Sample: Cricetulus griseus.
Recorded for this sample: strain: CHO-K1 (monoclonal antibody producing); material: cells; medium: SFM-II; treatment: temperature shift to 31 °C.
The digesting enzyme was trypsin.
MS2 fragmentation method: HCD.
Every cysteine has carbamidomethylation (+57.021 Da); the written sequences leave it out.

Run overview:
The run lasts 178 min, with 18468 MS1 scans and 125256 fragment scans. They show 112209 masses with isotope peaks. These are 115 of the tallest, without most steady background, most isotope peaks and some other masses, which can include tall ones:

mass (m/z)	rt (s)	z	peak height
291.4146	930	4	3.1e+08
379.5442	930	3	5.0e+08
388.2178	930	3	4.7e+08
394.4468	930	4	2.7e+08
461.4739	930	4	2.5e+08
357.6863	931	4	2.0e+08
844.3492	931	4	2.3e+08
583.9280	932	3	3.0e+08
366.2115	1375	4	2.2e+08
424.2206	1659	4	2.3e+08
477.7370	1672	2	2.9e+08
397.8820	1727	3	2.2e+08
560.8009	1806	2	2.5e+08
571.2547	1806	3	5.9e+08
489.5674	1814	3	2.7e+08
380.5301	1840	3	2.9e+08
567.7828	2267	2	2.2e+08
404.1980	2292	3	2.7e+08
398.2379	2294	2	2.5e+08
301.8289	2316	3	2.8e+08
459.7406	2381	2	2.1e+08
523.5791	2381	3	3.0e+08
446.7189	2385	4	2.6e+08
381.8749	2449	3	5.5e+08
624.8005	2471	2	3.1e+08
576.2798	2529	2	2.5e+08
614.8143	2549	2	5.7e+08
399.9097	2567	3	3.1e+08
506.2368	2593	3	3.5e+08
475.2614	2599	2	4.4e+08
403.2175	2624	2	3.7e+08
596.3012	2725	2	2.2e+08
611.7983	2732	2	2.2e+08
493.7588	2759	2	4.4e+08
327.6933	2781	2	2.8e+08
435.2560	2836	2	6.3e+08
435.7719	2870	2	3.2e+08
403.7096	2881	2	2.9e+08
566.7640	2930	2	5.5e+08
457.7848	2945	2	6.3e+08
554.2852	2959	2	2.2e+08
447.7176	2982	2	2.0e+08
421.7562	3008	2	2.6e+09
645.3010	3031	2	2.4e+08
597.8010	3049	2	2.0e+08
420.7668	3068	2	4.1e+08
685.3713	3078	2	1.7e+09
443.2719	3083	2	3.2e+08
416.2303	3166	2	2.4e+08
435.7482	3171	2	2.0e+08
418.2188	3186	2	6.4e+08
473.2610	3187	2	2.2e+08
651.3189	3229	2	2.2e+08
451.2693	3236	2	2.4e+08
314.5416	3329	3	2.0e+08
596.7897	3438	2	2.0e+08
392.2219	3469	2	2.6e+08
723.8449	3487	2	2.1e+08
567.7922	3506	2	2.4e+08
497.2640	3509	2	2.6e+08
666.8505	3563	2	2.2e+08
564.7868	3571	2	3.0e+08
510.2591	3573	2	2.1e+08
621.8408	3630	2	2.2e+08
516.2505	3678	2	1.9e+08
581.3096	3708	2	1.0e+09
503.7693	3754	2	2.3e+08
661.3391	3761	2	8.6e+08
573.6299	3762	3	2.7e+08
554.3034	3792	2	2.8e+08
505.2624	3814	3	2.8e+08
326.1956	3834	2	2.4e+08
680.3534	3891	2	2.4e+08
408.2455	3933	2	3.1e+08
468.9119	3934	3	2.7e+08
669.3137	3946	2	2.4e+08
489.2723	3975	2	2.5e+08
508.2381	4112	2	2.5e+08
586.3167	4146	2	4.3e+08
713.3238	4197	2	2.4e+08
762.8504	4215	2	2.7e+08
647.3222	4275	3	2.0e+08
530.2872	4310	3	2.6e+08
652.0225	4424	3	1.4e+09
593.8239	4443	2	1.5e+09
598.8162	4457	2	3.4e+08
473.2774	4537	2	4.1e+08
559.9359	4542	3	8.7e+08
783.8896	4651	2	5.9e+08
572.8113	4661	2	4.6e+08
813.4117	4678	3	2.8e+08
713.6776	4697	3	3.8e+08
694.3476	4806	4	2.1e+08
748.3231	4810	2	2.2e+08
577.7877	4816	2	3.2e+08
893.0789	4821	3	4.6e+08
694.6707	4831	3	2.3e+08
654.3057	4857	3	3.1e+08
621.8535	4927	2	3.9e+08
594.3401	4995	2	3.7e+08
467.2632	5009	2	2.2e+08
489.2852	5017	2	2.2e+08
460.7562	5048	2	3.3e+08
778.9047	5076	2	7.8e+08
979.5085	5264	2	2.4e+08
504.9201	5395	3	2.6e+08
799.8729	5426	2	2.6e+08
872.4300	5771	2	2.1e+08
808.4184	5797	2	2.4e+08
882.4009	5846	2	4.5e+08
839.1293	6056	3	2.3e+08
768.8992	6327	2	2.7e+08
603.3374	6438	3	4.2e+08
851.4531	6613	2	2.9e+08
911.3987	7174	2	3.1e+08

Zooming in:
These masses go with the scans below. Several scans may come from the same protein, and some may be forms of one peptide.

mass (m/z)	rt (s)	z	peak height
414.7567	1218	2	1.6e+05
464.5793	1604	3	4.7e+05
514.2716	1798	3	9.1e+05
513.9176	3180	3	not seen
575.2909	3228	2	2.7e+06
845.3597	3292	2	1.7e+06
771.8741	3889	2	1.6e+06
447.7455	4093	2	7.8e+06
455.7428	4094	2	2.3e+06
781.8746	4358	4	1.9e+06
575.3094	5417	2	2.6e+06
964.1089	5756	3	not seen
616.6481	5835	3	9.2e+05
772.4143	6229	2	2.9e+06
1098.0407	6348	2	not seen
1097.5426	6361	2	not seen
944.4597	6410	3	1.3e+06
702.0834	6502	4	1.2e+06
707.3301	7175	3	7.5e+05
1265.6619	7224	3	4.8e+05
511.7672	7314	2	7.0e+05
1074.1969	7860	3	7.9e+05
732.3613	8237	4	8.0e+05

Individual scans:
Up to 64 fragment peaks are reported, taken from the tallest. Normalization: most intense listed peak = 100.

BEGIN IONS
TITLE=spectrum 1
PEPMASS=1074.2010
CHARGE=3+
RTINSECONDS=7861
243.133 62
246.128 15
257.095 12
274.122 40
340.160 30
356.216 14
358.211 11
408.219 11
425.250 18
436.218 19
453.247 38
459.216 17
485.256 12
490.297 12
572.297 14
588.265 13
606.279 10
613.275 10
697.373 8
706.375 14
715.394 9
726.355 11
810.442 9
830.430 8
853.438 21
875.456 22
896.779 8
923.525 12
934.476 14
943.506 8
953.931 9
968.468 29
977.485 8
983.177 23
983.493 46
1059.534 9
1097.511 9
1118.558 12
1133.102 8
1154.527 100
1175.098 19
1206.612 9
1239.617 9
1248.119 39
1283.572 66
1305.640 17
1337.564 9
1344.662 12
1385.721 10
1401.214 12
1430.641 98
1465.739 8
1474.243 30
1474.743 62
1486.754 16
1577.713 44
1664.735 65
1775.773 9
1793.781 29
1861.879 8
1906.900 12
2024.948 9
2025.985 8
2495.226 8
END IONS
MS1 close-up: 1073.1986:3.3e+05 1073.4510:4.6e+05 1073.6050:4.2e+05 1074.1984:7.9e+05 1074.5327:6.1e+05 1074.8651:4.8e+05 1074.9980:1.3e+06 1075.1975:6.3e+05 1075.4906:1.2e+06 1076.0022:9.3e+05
Putative IDs: {"LCPGGQLPFLLYGTEVHTDTNKIEEFLE": 0.60}
From: Chloride intracellular channel protein (Clic1, A0A9J7HCK9), if the peptide is right
Annotation:
  1861.88 y16
  2024.95 y17
  2495.23 y21
  1248.12 y21²⁺
  1474.24 y26²⁺
  274.12 b2
  613.28 b6
  726.36 b7
  243.13 y2-H2O
  1239.62 y21-NH3²⁺
  1465.74 y26-NH3²⁺
  983.49 b18-H2O²⁺
  246.13 a2
  340.16 internal PGGQ
  358.21 internal LPF
  453.25 internal PGGQL
  459.22 internal DTNK
  1474.74 y26²⁺ isotope

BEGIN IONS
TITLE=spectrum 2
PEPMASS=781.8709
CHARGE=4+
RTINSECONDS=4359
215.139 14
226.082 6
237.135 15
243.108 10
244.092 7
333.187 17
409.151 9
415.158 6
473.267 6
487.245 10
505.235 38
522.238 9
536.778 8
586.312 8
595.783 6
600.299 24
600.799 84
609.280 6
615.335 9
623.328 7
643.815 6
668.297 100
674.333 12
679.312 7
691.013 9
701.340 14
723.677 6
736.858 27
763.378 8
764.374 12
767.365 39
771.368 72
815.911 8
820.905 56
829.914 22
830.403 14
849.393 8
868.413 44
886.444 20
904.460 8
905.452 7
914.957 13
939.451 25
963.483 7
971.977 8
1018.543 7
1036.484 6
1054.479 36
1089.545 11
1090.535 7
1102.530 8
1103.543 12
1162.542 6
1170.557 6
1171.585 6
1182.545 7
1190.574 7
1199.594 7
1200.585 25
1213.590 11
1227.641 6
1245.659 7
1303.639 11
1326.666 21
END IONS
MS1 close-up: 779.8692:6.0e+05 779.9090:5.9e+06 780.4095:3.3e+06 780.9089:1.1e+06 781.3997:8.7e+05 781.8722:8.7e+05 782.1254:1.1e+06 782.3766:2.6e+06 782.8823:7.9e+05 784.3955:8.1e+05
Putative IDs: {"ALAGEGHTVHVVDDASVLGNQDATVYGDSAR": 0.90}
From: Protein KTI12 homolog (Kti12, A0A9J7JHG6)
Annotation:
  333.19 y3
  505.24 y5
  668.30 y6
  767.37 y7
  868.41 y8
  939.45 y9
  1054.48 y10
  1182.55 y11
  830.40 y24³⁺
  487.25 b10²⁺
  536.78 b11²⁺
  586.31 b12²⁺
  701.34 b14²⁺
  736.86 b15²⁺
  829.91 b17²⁺
  886.44 b18²⁺
  914.96 b19²⁺
  971.98 b20²⁺
  691.01 b21³⁺
  771.37 b16-H2O²⁺
  820.91 b17-H2O²⁺
  1170.56 b24-H2O²⁺
  237.14 internal VH
  243.11 internal NQ
  244.09 internal QD
  415.16 internal GNQD

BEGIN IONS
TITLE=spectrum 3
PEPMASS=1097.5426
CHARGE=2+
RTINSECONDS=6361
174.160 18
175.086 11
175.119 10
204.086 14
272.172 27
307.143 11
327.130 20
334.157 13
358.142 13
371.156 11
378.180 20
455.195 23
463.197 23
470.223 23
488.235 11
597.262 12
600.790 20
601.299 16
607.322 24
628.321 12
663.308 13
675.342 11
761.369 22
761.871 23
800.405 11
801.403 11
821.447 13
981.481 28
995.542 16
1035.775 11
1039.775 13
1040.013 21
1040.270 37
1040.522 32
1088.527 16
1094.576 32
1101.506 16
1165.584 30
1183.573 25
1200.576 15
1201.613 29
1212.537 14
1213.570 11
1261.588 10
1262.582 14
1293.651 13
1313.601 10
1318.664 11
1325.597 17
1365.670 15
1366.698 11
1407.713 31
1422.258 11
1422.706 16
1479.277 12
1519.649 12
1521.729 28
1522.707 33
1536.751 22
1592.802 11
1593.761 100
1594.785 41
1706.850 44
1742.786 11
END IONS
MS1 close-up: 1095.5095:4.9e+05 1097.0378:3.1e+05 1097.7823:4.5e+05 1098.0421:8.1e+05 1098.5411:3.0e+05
Putative IDs: {"EATSVLGENQALCTITSFPR": 0.99}
From: Glutamate--cysteine ligase (Gclc, A0A9J7FTX9)
Annotation:
  175.12 y1
  272.17 y2
  607.32 y5
  821.45 y7
  981.48 y8
  1094.58 y9
  1165.58 y10
  1293.65 y11
  1407.71 y12
  1536.75 y13
  1593.76 y14
  1706.85 y15
  488.24 b5
  371.16 b4-H2O
  470.22 b5-H2O
  1088.53 p-H2O²⁺

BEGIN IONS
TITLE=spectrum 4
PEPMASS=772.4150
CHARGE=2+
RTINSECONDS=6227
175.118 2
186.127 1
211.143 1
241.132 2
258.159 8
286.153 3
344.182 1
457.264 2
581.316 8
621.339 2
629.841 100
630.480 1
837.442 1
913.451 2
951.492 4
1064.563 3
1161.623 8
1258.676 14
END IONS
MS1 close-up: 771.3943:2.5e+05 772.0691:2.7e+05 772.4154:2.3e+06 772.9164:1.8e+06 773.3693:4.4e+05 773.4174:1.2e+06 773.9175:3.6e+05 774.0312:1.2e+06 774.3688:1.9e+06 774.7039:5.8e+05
Putative IDs: {"WVPPLNSELYGLR": 0.99}
From: NADH dehydrogenase [ubiquinone] 1 alpha subcomplex subunit 13 (Ndufa13, A0A9J7JCA1)
Annotation:
  175.12 y1
  837.44 y7
  951.49 y8
  1064.56 y9
  1161.62 y10
  581.32 y10²⁺
  1258.68 y11
  629.84 y11²⁺
  286.15 b2
  258.16 a2
  211.14 internal PL

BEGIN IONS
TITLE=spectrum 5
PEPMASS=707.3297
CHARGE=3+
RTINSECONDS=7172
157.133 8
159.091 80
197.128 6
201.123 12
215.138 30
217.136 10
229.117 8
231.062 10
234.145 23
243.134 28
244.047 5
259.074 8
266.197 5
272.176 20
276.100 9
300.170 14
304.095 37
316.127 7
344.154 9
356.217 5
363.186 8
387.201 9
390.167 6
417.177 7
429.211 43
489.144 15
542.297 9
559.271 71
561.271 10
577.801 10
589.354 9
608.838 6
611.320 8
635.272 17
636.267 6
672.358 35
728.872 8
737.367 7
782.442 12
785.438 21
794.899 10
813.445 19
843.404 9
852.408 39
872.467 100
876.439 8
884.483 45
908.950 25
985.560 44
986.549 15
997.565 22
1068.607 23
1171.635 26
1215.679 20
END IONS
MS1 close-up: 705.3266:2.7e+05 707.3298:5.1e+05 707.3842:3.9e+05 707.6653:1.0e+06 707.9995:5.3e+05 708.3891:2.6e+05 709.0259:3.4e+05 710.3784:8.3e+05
Putative IDs: {"DGMLDDEEFALASHLIESK": 0.99}
From: EH domain-containing protein 2 isoform X2 (LOC100764187, A0A8C2QKU1)
Annotation:
  234.15 y2
  363.19 y3
  589.35 y5
  813.45 y7
  884.48 y8
  997.57 y9
  1068.61 y10
  1215.68 y11
  794.90 y14²⁺
  852.41 y15²⁺
  908.95 y16²⁺
  304.10 b3
  417.18 b4
  728.87 y13-NH3²⁺
  843.40 y15-H2O²⁺
  276.10 a3
  356.22 internal LIE
  489.14 internal DDEE

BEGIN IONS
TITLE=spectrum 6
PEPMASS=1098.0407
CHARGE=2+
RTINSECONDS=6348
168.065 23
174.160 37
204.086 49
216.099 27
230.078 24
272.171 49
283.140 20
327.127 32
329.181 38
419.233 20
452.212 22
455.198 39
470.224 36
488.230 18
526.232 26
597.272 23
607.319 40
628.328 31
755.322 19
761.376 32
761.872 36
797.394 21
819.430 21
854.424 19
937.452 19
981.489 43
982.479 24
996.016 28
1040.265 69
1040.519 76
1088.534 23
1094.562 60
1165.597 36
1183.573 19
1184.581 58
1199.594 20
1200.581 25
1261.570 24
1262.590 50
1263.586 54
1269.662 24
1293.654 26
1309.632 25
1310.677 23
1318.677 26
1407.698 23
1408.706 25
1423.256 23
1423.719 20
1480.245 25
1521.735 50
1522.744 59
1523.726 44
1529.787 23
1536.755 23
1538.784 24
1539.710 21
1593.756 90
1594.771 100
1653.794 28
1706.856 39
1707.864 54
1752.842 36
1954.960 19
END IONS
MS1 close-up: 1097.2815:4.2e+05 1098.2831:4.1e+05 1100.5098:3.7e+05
Putative IDs: {"EATSVLGENQALCTITSFPR selected as M+1": 0.99}
From: Glutamate--cysteine ligase (Gclc, A0A9J7FTX9)
Annotation:
  272.17 y2
  419.23 y3
  607.32 y5
  981.49 y8
  1094.56 y9
  1165.60 y10
  1293.65 y11
  1407.70 y12
  1536.76 y13
  1593.76 y14
  797.39 y14²⁺
  1706.86 y15
  488.23 b5
  470.22 b5-H2O
  1088.53 p-H2O²⁺
  1408.71 y12 isotope
  1594.77 y14 isotope
  1707.86 y15 isotope

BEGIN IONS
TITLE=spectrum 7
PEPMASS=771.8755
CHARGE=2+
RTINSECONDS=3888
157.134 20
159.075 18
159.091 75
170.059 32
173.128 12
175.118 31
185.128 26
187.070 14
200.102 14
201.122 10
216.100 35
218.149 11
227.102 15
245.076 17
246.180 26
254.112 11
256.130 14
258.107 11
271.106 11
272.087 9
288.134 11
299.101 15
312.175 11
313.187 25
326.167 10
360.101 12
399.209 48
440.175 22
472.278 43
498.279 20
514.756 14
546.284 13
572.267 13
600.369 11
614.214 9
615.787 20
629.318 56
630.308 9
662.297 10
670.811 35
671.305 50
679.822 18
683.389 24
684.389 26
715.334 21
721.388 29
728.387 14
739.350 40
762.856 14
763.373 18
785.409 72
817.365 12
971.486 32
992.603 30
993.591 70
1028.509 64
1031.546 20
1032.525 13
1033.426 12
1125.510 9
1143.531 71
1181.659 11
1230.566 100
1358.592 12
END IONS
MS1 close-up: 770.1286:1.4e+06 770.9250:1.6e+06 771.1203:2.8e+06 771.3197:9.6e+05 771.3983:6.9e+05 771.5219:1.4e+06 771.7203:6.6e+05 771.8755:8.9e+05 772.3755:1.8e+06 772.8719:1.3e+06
Putative IDs: unknown

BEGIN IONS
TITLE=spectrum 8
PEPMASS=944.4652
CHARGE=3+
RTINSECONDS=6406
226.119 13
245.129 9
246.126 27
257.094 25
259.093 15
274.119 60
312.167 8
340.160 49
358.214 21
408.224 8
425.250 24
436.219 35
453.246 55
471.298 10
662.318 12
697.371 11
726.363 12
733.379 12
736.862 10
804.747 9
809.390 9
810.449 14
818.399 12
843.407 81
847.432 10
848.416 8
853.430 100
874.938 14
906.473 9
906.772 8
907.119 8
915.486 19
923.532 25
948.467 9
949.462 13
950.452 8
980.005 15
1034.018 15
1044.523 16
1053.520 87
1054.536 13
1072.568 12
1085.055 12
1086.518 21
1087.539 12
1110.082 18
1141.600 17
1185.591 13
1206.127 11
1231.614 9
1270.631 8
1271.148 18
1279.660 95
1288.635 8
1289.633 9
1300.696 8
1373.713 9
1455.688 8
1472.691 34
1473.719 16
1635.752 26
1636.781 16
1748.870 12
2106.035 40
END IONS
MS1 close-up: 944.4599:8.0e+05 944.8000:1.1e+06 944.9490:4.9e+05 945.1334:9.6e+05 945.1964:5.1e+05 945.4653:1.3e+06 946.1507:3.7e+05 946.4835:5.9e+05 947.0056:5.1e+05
Putative IDs: {"LCPGGQLPFLLYGTEVHTDTNKIEE": 0.90}
From: Chloride intracellular channel protein (Clic1, A0A9J7HCK9)
Annotation:
  733.38 y6
  848.42 y7
  949.46 y8
  1086.52 y9
  1185.59 y10
  1472.69 y13
  736.86 y13²⁺
  1635.75 y14
  818.40 y14²⁺
  1748.87 y15
  874.94 y15²⁺
  2106.04 y18
  1053.52 y18²⁺
  1110.08 y19²⁺
  1279.66 y23²⁺
  274.12 b2
  726.36 b7
  259.09 y2-H2O
  1455.69 y13-NH3
  809.39 y14-H2O²⁺
  1044.52 y18-H2O²⁺
  1270.63 y23-H2O²⁺
  1271.15 y23-NH3²⁺
  246.13 a2
  245.13 internal PF
  358.21 internal LPF
  471.30 internal LPFL

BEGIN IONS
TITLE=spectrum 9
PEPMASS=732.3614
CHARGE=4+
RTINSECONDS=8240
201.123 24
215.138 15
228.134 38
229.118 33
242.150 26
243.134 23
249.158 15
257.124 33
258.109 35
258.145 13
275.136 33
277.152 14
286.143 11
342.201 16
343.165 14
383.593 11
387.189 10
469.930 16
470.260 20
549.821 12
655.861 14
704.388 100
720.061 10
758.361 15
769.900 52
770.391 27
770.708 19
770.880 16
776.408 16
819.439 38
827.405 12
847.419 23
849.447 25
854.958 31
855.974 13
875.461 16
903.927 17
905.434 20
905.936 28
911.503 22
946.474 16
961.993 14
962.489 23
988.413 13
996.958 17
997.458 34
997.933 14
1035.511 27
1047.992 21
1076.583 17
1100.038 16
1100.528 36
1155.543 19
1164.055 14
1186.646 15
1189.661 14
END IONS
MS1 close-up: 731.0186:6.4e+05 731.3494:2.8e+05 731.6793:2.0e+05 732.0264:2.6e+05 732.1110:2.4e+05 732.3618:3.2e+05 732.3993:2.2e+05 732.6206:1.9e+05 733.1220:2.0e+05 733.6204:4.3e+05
Putative IDs: {"SAVELVQEFLNDLNKLDEFDDSTRK selected as M+1": 0.65, "SAVELVQ[+0.9840]EFLNDLNKLDEFDDSTRK": 0.15, "SAVELVQEFLN[+0.9840]DLNKLDEFDDSTRK": 0.05}
A deamidated peptide is hard to tell from a heavier isotope of the unmodified one.
From: Protein zwilch (Zwilch, A0A8C2MFH8)
Annotation (top candidate):
  997.46 y8
  905.43 y15²⁺
  1035.51 y17²⁺
  1100.04 y18²⁺
  1164.06 y19²⁺
  258.15 b3
  387.19 b4
  1155.54 y19-NH3²⁺
  905.94 y15²⁺ isotope

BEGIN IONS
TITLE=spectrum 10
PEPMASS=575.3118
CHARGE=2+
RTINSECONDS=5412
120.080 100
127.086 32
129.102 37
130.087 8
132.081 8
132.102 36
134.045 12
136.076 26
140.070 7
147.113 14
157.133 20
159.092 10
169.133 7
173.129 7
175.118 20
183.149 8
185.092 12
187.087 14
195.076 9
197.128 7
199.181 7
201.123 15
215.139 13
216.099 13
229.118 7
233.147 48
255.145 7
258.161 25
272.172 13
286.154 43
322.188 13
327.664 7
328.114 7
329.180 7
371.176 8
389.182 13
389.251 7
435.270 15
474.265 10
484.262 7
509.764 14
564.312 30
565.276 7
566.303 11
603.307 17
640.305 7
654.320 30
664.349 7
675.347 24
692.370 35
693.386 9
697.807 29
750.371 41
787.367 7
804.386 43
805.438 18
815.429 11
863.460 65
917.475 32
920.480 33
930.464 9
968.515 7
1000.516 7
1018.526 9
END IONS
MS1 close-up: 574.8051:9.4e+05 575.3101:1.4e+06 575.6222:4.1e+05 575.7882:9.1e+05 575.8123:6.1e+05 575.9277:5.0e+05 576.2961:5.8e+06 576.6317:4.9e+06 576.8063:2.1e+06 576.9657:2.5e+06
Putative IDs: {"KFLDGNELTL": 0.99}
From: Chloride intracellular channel protein (Clic1, A0A9J7HCK9)
Annotation:
  132.10 y1
  233.15 y2
  389.25 b3
  675.35 b6
  804.39 b7
  917.48 b8
  1018.53 b9
  509.76 b9²⁺
  215.14 y2-H2O
  258.16 b2-H2O
  787.37 b7-NH3
  1000.52 b9-H2O
  566.30 p-H2O²⁺
  120.08 F immonium

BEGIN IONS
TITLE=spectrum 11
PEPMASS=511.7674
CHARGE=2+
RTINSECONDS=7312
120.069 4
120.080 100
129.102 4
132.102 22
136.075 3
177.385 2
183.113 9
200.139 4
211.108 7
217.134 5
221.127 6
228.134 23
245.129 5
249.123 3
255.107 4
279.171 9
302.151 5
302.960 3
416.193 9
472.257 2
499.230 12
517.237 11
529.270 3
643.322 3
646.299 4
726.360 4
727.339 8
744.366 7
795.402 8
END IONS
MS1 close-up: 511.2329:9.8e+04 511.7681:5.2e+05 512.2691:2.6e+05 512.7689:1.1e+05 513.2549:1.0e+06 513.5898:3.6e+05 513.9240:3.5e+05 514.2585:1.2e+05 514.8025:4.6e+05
Putative IDs: {"LNPFGNTFL": 0.99}
From: EH domain-containing protein 2 isoform X2 (LOC100764187, A0A8C2QKU1)
Annotation:
  132.10 y1
  279.17 y2
  795.40 y7
  228.13 b2
  472.26 b4
  529.27 b5
  643.32 b6
  744.37 b7
  211.11 b2-NH3
  726.36 b7-H2O
  727.34 b7-NH3
  200.14 a2
  217.13 internal PF-CO
  221.13 internal TF-CO
  245.13 internal PF
  249.12 internal TF
  302.15 internal PFG
  416.19 internal NPFG
  517.24 internal PFGNT
  120.08 F immonium

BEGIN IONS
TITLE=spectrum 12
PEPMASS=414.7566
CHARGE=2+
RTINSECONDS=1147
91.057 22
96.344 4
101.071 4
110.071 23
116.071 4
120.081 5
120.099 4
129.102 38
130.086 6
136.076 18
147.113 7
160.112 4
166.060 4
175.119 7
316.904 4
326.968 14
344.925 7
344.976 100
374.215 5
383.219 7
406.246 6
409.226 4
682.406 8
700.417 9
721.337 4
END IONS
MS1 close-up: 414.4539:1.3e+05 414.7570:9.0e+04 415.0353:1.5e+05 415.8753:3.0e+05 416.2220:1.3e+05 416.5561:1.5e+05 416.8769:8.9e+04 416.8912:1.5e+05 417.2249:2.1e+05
Putative IDs: no reliable match

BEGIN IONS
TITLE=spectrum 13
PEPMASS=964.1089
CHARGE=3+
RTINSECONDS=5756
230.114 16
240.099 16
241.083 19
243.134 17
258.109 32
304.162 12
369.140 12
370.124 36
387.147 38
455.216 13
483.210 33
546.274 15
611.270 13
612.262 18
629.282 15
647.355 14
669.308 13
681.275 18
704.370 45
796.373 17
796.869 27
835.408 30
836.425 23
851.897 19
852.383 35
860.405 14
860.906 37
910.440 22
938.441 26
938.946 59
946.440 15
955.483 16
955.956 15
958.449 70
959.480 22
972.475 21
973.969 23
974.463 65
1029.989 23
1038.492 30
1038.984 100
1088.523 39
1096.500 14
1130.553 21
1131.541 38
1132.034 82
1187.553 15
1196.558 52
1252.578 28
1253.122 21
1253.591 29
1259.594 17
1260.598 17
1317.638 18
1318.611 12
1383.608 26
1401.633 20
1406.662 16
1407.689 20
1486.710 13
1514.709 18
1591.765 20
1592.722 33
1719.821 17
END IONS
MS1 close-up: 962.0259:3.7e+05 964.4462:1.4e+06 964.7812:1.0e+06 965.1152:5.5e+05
Putative IDs: {"QEELESVEAGVQGGAFEGTHMGPFVER": 0.99}
From: EH domain-containing protein 2 isoform X2 (LOC100764187, A0A8C2QKU1)
Annotation:
  304.16 y2
  647.36 y5
  704.37 y6
  835.41 y7
  972.48 y8
  1130.55 y10
  1259.59 y11
  1406.66 y12
  1591.77 y15
  796.37 y15²⁺
  1719.82 y16
  860.41 y16²⁺
  938.44 y18²⁺
  973.97 y19²⁺
  1038.49 y20²⁺
  1131.54 y22²⁺
  258.11 b2
  387.15 b3
  629.28 b5
  851.90 y16-NH3²⁺
  1029.99 y20-NH3²⁺
  1187.55 y23-NH3²⁺
  240.10 b2-H2O
  241.08 b2-NH3
  369.14 b3-H2O
  370.12 b3-NH3
  483.21 b4-NH3
  611.27 b5-H2O
  612.26 b5-NH3
  230.11 a2
  958.45 p-NH3³⁺
  243.13 internal EL
  796.87 y15²⁺ isotope
  938.95 y18²⁺ isotope
  1132.03 y22²⁺ isotope
  1260.60 y11 isotope

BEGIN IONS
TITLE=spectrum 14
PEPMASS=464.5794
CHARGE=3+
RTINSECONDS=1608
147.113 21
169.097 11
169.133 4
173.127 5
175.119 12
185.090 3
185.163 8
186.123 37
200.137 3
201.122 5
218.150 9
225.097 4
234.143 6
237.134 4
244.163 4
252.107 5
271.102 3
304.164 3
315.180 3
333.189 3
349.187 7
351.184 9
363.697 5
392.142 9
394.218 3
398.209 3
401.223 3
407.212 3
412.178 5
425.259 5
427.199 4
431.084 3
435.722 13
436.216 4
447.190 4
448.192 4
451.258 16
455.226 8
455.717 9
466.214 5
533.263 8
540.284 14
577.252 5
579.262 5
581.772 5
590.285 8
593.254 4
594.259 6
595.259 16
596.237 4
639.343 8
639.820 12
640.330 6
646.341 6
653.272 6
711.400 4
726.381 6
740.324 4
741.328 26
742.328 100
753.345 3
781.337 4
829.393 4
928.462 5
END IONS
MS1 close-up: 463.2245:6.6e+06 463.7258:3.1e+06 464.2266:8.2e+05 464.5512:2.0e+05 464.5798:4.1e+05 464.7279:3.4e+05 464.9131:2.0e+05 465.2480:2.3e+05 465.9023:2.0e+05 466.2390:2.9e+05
Putative IDs: {"IVNHVEESLHSK": 0.90}
From: Integrator complex assembly factor BRAT1 (Brat1, A0A8C2MC77)
Annotation:
  147.11 y1
  234.14 y2
  829.39 y7
  928.46 y8
  533.26 y9²⁺
  590.29 y10²⁺
  639.82 y11²⁺
  581.77 y10-NH3²⁺
  185.16 a2
Likely co-fragmented peptide: GKFEDMAK, 2+, precursor 463.22. Ions: b2 186.12, y2 218.15, b3 333.19, y3 349.19, b5 577.25, y5 593.25, y6 740.32

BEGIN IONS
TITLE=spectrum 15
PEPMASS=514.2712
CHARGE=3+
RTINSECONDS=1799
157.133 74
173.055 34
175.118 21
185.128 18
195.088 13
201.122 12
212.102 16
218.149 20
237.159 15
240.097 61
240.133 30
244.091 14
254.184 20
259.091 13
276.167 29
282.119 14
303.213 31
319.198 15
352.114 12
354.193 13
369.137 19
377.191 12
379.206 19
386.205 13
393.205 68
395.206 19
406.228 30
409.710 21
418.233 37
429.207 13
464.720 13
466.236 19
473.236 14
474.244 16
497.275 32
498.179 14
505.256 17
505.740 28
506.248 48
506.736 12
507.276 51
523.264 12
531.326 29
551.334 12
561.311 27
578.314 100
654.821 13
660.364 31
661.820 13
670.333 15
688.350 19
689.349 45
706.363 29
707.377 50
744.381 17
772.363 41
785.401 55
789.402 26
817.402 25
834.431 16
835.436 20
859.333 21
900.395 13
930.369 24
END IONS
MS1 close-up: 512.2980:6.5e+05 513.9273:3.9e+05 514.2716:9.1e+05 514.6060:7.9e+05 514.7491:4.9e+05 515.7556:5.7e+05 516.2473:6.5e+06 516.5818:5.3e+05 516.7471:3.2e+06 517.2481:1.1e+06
Putative IDs: {"ALGHSIQQQATSTAK": 0.99}
From: Mitochondrial potassium channel isoform X1 (Ccdc51, A0A9J7FZA2)
Annotation:
  218.15 y2
  319.20 y3
  406.23 y4
  507.28 y5
  578.31 y6
  706.36 y7
  834.43 y8
  185.13 b2
  379.21 b4
  466.24 b5
  707.38 b7
  354.19 b7²⁺
  835.44 b8
  201.12 y2-NH3
  688.35 y7-H2O
  689.35 y7-NH3
  817.40 y8-NH3
  473.24 y9-NH3²⁺
  670.33 y13-NH3²⁺
  561.31 b6-H2O
  409.71 b8-NH3²⁺
  157.13 a2
  282.12 internal GHS
  429.21 internal QQAT

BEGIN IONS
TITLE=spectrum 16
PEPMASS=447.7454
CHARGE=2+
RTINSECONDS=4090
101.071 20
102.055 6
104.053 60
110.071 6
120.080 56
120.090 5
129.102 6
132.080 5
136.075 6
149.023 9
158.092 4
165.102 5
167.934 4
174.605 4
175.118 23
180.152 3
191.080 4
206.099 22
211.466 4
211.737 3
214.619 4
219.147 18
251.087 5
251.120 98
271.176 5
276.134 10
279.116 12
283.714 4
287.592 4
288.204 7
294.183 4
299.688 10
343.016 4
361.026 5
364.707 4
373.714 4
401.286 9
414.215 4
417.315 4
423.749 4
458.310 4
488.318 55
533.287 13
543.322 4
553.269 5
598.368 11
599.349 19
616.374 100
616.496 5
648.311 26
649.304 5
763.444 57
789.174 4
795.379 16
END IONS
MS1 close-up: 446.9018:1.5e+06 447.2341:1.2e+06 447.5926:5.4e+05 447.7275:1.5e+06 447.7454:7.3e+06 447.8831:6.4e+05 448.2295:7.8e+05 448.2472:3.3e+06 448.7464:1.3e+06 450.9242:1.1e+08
Putative IDs: {"MFQSLIR": 0.99}
From: Apoptosis-stimulating of protein 1 (H671_5g14827, A0A061I5N8)
Annotation:
  175.12 y1
  288.20 y2
  401.29 y3
  488.32 y4
  616.37 y5
  763.44 y6
  279.12 b2
  158.09 y1-NH3
  271.18 y2-NH3
  598.37 y5-H2O
  599.35 y5-NH3
  299.69 y5-H2O²⁺
  373.71 y6-NH3²⁺
  251.12 a2
  276.13 internal FQ
  101.07 Q immonium
  104.05 M immonium
  120.08 F immonium

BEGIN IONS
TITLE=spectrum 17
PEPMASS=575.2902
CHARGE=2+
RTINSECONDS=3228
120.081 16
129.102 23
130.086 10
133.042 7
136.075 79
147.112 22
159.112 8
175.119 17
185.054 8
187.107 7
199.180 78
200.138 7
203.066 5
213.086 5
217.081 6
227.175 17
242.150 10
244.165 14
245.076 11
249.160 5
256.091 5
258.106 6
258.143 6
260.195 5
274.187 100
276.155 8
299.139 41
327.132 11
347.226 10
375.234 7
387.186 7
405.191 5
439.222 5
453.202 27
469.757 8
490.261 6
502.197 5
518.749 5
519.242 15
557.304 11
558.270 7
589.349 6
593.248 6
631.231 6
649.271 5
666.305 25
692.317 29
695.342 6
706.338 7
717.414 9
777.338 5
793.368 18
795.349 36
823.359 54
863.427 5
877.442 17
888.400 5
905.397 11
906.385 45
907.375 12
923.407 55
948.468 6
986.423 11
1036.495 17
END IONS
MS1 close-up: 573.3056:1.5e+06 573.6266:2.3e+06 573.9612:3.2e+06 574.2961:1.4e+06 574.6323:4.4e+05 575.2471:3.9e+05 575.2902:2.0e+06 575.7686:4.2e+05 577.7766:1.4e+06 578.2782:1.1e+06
Putative IDs: {"LLQEFNEEK": 0.99}
From: Protein zwilch (Zwilch, A0A8C2MFH8)
Annotation:
  147.11 y1
  276.16 y2
  519.24 y4
  666.31 y5
  795.35 y6
  923.41 y7
  1036.50 y8
  518.75 y8²⁺
  227.18 b2
  129.10 y1-H2O
  130.09 y1-NH3
  258.14 y2-H2O
  387.19 y3-H2O
  777.34 y6-H2O
  905.40 y7-H2O
  906.39 y7-NH3
  453.20 y7-H2O²⁺
  199.18 a2
  120.08 F immonium

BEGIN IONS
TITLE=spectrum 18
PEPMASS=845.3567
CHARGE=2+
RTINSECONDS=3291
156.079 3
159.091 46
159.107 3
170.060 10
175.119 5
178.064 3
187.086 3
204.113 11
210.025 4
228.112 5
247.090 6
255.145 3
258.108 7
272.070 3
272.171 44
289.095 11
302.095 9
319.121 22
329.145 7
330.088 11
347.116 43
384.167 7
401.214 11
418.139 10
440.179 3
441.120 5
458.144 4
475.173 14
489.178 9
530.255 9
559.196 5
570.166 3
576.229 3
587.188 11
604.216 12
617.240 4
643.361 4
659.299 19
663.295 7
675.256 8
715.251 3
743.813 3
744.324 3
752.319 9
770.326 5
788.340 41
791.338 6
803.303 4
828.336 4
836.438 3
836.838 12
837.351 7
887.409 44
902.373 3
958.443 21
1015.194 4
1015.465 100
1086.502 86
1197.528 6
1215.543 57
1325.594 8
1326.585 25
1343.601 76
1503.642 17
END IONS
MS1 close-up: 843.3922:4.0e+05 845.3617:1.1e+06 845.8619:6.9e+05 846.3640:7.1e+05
Putative IDs: {"WCQEAGAVEEEEPR": 0.99}
From: Protein KTI12 homolog (Kti12, A0A9J7JHG6)
Annotation:
  175.12 y1
  272.17 y2
  401.21 y3
  530.26 y4
  659.30 y5
  788.34 y6
  887.41 y7
  958.44 y8
  1015.47 y9
  1086.50 y10
  1215.54 y11
  1343.60 y12
  1503.64 y13
  752.32 y13²⁺
  347.12 b2
  475.17 b3
  604.22 b4
  675.26 b5
  902.37 b8
  255.15 y2-NH3
  770.33 y6-H2O
  1197.53 y11-H2O
  1325.59 y12-H2O
  1326.59 y12-NH3
  663.30 y12-H2O²⁺
  743.81 y13-NH3²⁺
  458.14 b3-NH3
  587.19 b4-NH3
  715.25 b6-NH3
  319.12 a2
  836.84 p-NH3²⁺
  258.11 internal QE
  289.10 internal CQ
  329.15 internal QEA
  418.14 internal CQE
  489.18 internal CQEA
  159.09 W immonium

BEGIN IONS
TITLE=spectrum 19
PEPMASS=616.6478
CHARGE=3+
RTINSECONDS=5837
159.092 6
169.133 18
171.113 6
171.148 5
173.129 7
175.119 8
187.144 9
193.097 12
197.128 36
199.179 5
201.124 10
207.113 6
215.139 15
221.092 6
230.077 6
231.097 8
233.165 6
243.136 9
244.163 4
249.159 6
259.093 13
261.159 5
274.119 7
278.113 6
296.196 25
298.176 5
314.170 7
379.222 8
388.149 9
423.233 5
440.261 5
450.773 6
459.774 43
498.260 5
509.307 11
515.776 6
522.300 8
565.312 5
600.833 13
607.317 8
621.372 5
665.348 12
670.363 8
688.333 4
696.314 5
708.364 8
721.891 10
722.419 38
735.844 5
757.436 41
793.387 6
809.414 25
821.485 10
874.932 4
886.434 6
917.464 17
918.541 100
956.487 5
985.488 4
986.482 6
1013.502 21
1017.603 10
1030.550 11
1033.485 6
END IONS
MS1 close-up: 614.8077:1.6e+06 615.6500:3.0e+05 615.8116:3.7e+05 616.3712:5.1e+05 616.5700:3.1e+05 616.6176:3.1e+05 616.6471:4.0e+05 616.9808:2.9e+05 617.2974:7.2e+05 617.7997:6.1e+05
Putative IDs: {"EEFLEAVLCPPRYPK": 0.99}
From: a variant or close relative of Chloride intracellular channel protein (Clic1, A0A9J7HCK9)
Annotation:
  244.16 y2
  757.44 y6
  379.22 y6²⁺
  917.46 y7
  1030.55 y8
  515.78 y8²⁺
  565.31 y9²⁺
  600.83 y10²⁺
  665.35 y11²⁺
  721.89 y12²⁺
  259.09 b2
  388.15 b3-H2O
  231.10 a2
  314.17 internal LEA

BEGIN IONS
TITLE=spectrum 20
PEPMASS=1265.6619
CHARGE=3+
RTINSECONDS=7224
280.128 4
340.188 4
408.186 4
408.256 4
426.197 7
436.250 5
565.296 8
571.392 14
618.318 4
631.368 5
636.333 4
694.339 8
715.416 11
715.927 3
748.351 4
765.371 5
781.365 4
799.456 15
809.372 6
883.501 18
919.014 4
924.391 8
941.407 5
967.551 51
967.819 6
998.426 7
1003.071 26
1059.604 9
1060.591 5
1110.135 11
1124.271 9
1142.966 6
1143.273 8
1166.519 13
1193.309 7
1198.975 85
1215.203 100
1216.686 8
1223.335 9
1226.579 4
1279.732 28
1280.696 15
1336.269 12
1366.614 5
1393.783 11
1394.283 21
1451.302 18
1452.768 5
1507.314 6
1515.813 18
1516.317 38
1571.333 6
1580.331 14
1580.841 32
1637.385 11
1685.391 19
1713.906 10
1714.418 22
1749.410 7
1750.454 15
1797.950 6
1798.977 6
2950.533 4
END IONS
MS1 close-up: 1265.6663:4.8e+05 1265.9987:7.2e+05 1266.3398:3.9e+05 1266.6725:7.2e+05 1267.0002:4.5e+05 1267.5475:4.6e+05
Putative IDs: {"EAPAGPLEEDDLEPLTLAPAPAPAPAPRPPQDLIGLR": 0.99}
From: Symplekin (Sympk, A0A9J7JRV5)
Annotation:
  571.39 y5
  631.37 y11²⁺
  715.42 y13²⁺
  799.46 y15²⁺
  883.50 y17²⁺
  919.01 y18²⁺
  967.55 y19²⁺
  1003.07 y20²⁺
  1059.60 y21²⁺
  1110.14 y22²⁺
  1215.20 y24²⁺
  1279.73 y25²⁺
  1336.27 y26²⁺
  1393.78 y27²⁺
  1451.30 y28²⁺
  1515.81 y29²⁺
  1580.33 y30²⁺
  1685.39 y32²⁺
  1713.91 y33²⁺
  1749.41 y34²⁺
  1797.95 y35²⁺
  1198.98 y35³⁺
  426.20 b5
  636.33 b7
  765.37 b8
  1366.61 b13
  1507.31 y29-NH3²⁺
  1571.33 y30-H2O²⁺
  280.13 b3-H2O
  408.19 b5-H2O
  618.32 b7-H2O
  340.19 internal PLE
  565.30 internal PAGPLE
  1394.28 y27²⁺ isotope
  1516.32 y29²⁺ isotope
  1580.84 y30²⁺ isotope
  1714.42 y33²⁺ isotope

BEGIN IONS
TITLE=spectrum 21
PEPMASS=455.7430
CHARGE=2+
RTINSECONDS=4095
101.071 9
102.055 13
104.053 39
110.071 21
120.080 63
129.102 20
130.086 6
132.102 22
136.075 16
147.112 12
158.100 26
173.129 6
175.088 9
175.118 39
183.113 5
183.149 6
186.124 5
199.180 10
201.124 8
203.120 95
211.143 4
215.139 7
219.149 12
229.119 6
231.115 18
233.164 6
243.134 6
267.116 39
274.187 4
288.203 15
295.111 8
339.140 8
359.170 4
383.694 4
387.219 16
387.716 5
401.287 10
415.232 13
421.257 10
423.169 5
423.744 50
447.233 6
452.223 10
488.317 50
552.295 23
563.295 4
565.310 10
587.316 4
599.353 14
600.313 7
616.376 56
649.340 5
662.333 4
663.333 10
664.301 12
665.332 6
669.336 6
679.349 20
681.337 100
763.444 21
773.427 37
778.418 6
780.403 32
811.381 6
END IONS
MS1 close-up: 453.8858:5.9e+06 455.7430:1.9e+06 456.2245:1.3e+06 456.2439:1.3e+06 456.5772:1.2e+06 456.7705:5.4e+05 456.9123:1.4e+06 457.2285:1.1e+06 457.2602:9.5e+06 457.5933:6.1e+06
Compared with scan 16, this peptide measures about 16.00 Da heavier. The peaks in common include scan 16's y1, y2, y3, y4, y5 and y6. Moved by the same mass: that scan's b2 to 295.11.
Putative IDs: {"M[+15.9949]FQSLIR": 0.99}
From: Apoptosis-stimulating of protein 1 (H671_5g14827, A0A061I5N8)
Annotation:
  175.12 y1
  288.20 y2
  401.29 y3
  488.32 y4
  616.38 y5
  763.44 y6
  295.11 b2
  423.17 b3
  599.35 y5-NH3
  231.12 b2-CH4SO
  359.17 b3-CH4SO
  267.12 a2
  423.74 p-CH4SO²⁺
  447.23 p-NH3²⁺
  101.07 Q immonium
  104.05 M immonium
  120.08 F immonium

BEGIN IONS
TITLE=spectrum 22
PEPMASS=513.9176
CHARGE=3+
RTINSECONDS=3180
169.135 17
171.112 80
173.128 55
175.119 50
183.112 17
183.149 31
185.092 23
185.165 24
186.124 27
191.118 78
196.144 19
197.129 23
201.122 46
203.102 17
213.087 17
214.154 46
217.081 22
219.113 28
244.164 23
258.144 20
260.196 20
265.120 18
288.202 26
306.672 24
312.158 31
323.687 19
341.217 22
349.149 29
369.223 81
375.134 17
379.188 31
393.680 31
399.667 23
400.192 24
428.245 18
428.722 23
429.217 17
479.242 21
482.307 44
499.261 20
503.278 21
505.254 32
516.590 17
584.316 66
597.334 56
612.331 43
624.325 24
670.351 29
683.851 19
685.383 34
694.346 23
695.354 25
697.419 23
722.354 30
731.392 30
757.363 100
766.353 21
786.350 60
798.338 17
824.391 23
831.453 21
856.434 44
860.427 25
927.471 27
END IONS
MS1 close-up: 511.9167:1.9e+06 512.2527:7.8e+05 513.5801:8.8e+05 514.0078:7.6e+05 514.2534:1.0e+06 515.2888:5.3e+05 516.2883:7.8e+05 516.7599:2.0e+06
Putative IDs: {"ADKNYSEDLENLK selected as M+1": 0.55}
From: Protein zwilch (Zwilch, A0A8C2MFH8), if the peptide is right
Annotation:
  260.20 y2
  503.28 y4
  731.39 y6
  860.43 y7
  429.22 b4

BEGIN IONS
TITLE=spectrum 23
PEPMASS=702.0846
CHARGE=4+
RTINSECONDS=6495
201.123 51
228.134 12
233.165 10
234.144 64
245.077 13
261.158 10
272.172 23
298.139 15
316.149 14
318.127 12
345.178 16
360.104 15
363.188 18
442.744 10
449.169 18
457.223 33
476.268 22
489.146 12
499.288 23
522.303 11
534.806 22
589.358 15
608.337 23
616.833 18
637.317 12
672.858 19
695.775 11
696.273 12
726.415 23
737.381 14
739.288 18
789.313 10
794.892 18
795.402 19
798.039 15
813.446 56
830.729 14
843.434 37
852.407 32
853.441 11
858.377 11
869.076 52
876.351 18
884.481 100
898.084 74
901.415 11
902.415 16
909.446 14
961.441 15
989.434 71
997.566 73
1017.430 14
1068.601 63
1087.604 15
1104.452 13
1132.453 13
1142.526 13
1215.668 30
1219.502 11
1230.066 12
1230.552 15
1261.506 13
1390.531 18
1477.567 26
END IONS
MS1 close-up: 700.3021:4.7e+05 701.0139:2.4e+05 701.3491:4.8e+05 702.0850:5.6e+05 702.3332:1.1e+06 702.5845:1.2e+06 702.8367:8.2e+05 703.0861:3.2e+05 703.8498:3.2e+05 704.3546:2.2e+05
Against scan 5, the neutral mass is about 685.34 Da heavier. Shared peaks include that scan's y5, y7, y8, y9, y10, y11, y14²⁺ and y15²⁺. Shifted by that mass: that scan's b3 to 989.43 (b9 here).
Putative IDs: {"LSDVDRDGMLDDEEFALASHLIESK": 0.99}
From: EH domain-containing protein 2 isoform X2 (LOC100764187, A0A8C2QKU1)
Annotation:
  234.14 y2
  363.19 y3
  476.27 y4
  589.36 y5
  726.42 y6
  813.45 y7
  884.48 y8
  442.74 y8²⁺
  997.57 y9
  499.29 y9²⁺
  1068.60 y10
  534.81 y10²⁺
  1215.67 y11
  608.34 y11²⁺
  672.86 y12²⁺
  737.38 y13²⁺
  794.89 y14²⁺
  852.41 y15²⁺
  830.73 y22³⁺
  869.08 y23³⁺
  898.08 y24³⁺
  201.12 b2
  316.15 b3
  989.43 b9
  345.18 y3-H2O
  298.14 b3-H2O
  961.44 a9
  245.08 internal DE
  360.10 internal DDE
  489.15 internal DDEE

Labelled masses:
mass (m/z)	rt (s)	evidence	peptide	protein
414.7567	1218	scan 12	unknown	-
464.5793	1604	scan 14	IVNHVEESLHSK	Brat1
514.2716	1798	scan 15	ALGHSIQQQATSTAK	Ccdc51
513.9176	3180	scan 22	ADKNYSEDLENLK selected as M+1 (uncertain)	Zwilch, if the peptide is right
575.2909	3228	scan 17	LLQEFNEEK	Zwilch
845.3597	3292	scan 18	WCQEAGAVEEEEPR	Kti12
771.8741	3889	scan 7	unknown	-
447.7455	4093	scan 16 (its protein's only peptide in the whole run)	MFQSLIR	Apoptosis-stimulating of protein 1 (A0A061I5N8) (rests on one peptide)
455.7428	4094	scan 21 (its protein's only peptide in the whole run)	M[+15.9949]FQSLIR	Apoptosis-stimulating of protein 1 (A0A061I5N8) (rests on one peptide)
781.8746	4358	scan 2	ALAGEGHTVHVVDDASVLGNQDATVYGDSAR	Kti12
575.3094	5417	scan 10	KFLDGNELTL	Clic1
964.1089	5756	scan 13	QEELESVEAGVQGGAFEGTHMGPFVER	EH domain-containing protein 2 isoform X2 (A0A8C2QKU1)
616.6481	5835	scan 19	EEFLEAVLCPPRYPK	a variant or close relative of Clic1
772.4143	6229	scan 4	WVPPLNSELYGLR	Ndufa13
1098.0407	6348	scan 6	EATSVLGENQALCTITSFPR selected as M+1	Gclc
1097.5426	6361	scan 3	EATSVLGENQALCTITSFPR	Gclc
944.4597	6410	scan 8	LCPGGQLPFLLYGTEVHTDTNKIEE	Clic1
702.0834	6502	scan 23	LSDVDRDGMLDDEEFALASHLIESK	EH domain-containing protein 2 isoform X2 (A0A8C2QKU1)
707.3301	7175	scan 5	DGMLDDEEFALASHLIESK	EH domain-containing protein 2 isoform X2 (A0A8C2QKU1)
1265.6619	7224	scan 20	EAPAGPLEEDDLEPLTLAPAPAPAPAPRPPQDLIGLR	Sympk
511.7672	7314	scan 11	LNPFGNTFL	EH domain-containing protein 2 isoform X2 (A0A8C2QKU1)
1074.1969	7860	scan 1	LCPGGQLPFLLYGTEVHTDTNKIEEFLE (uncertain)	Clic1, if the peptide is right
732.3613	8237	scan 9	SAVELVQEFLNDLNKLDEFDDSTRK selected as M+1 (uncertain)	Zwilch

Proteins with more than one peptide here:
- Scans 2 and 18: 2 peptides of Protein KTI12 homolog (Kti12, A0A9J7JHG6). These scans cover residues 48-78 and 140-153 of its 350 residues.
- Scans 5, 11, 13 and 23: 4 peptides of EH domain-containing protein 2 isoform X2 (LOC100764187, A0A8C2QKU1). These scans cover residues 125-133, 399-425 and 492-516 of its 543 residues.
- Scans 8, 10 and 19: 3 peptides of Chloride intracellular channel protein (Clic1, A0A9J7HCK9) or of its close relatives. Scan 1 may belong here too.
- Scans 9 and 17: 2 peptides of Protein zwilch (Zwilch, A0A8C2MFH8). These scans cover residues 16-24 and 294-318 of its 591 residues. Scan 22 may belong here too.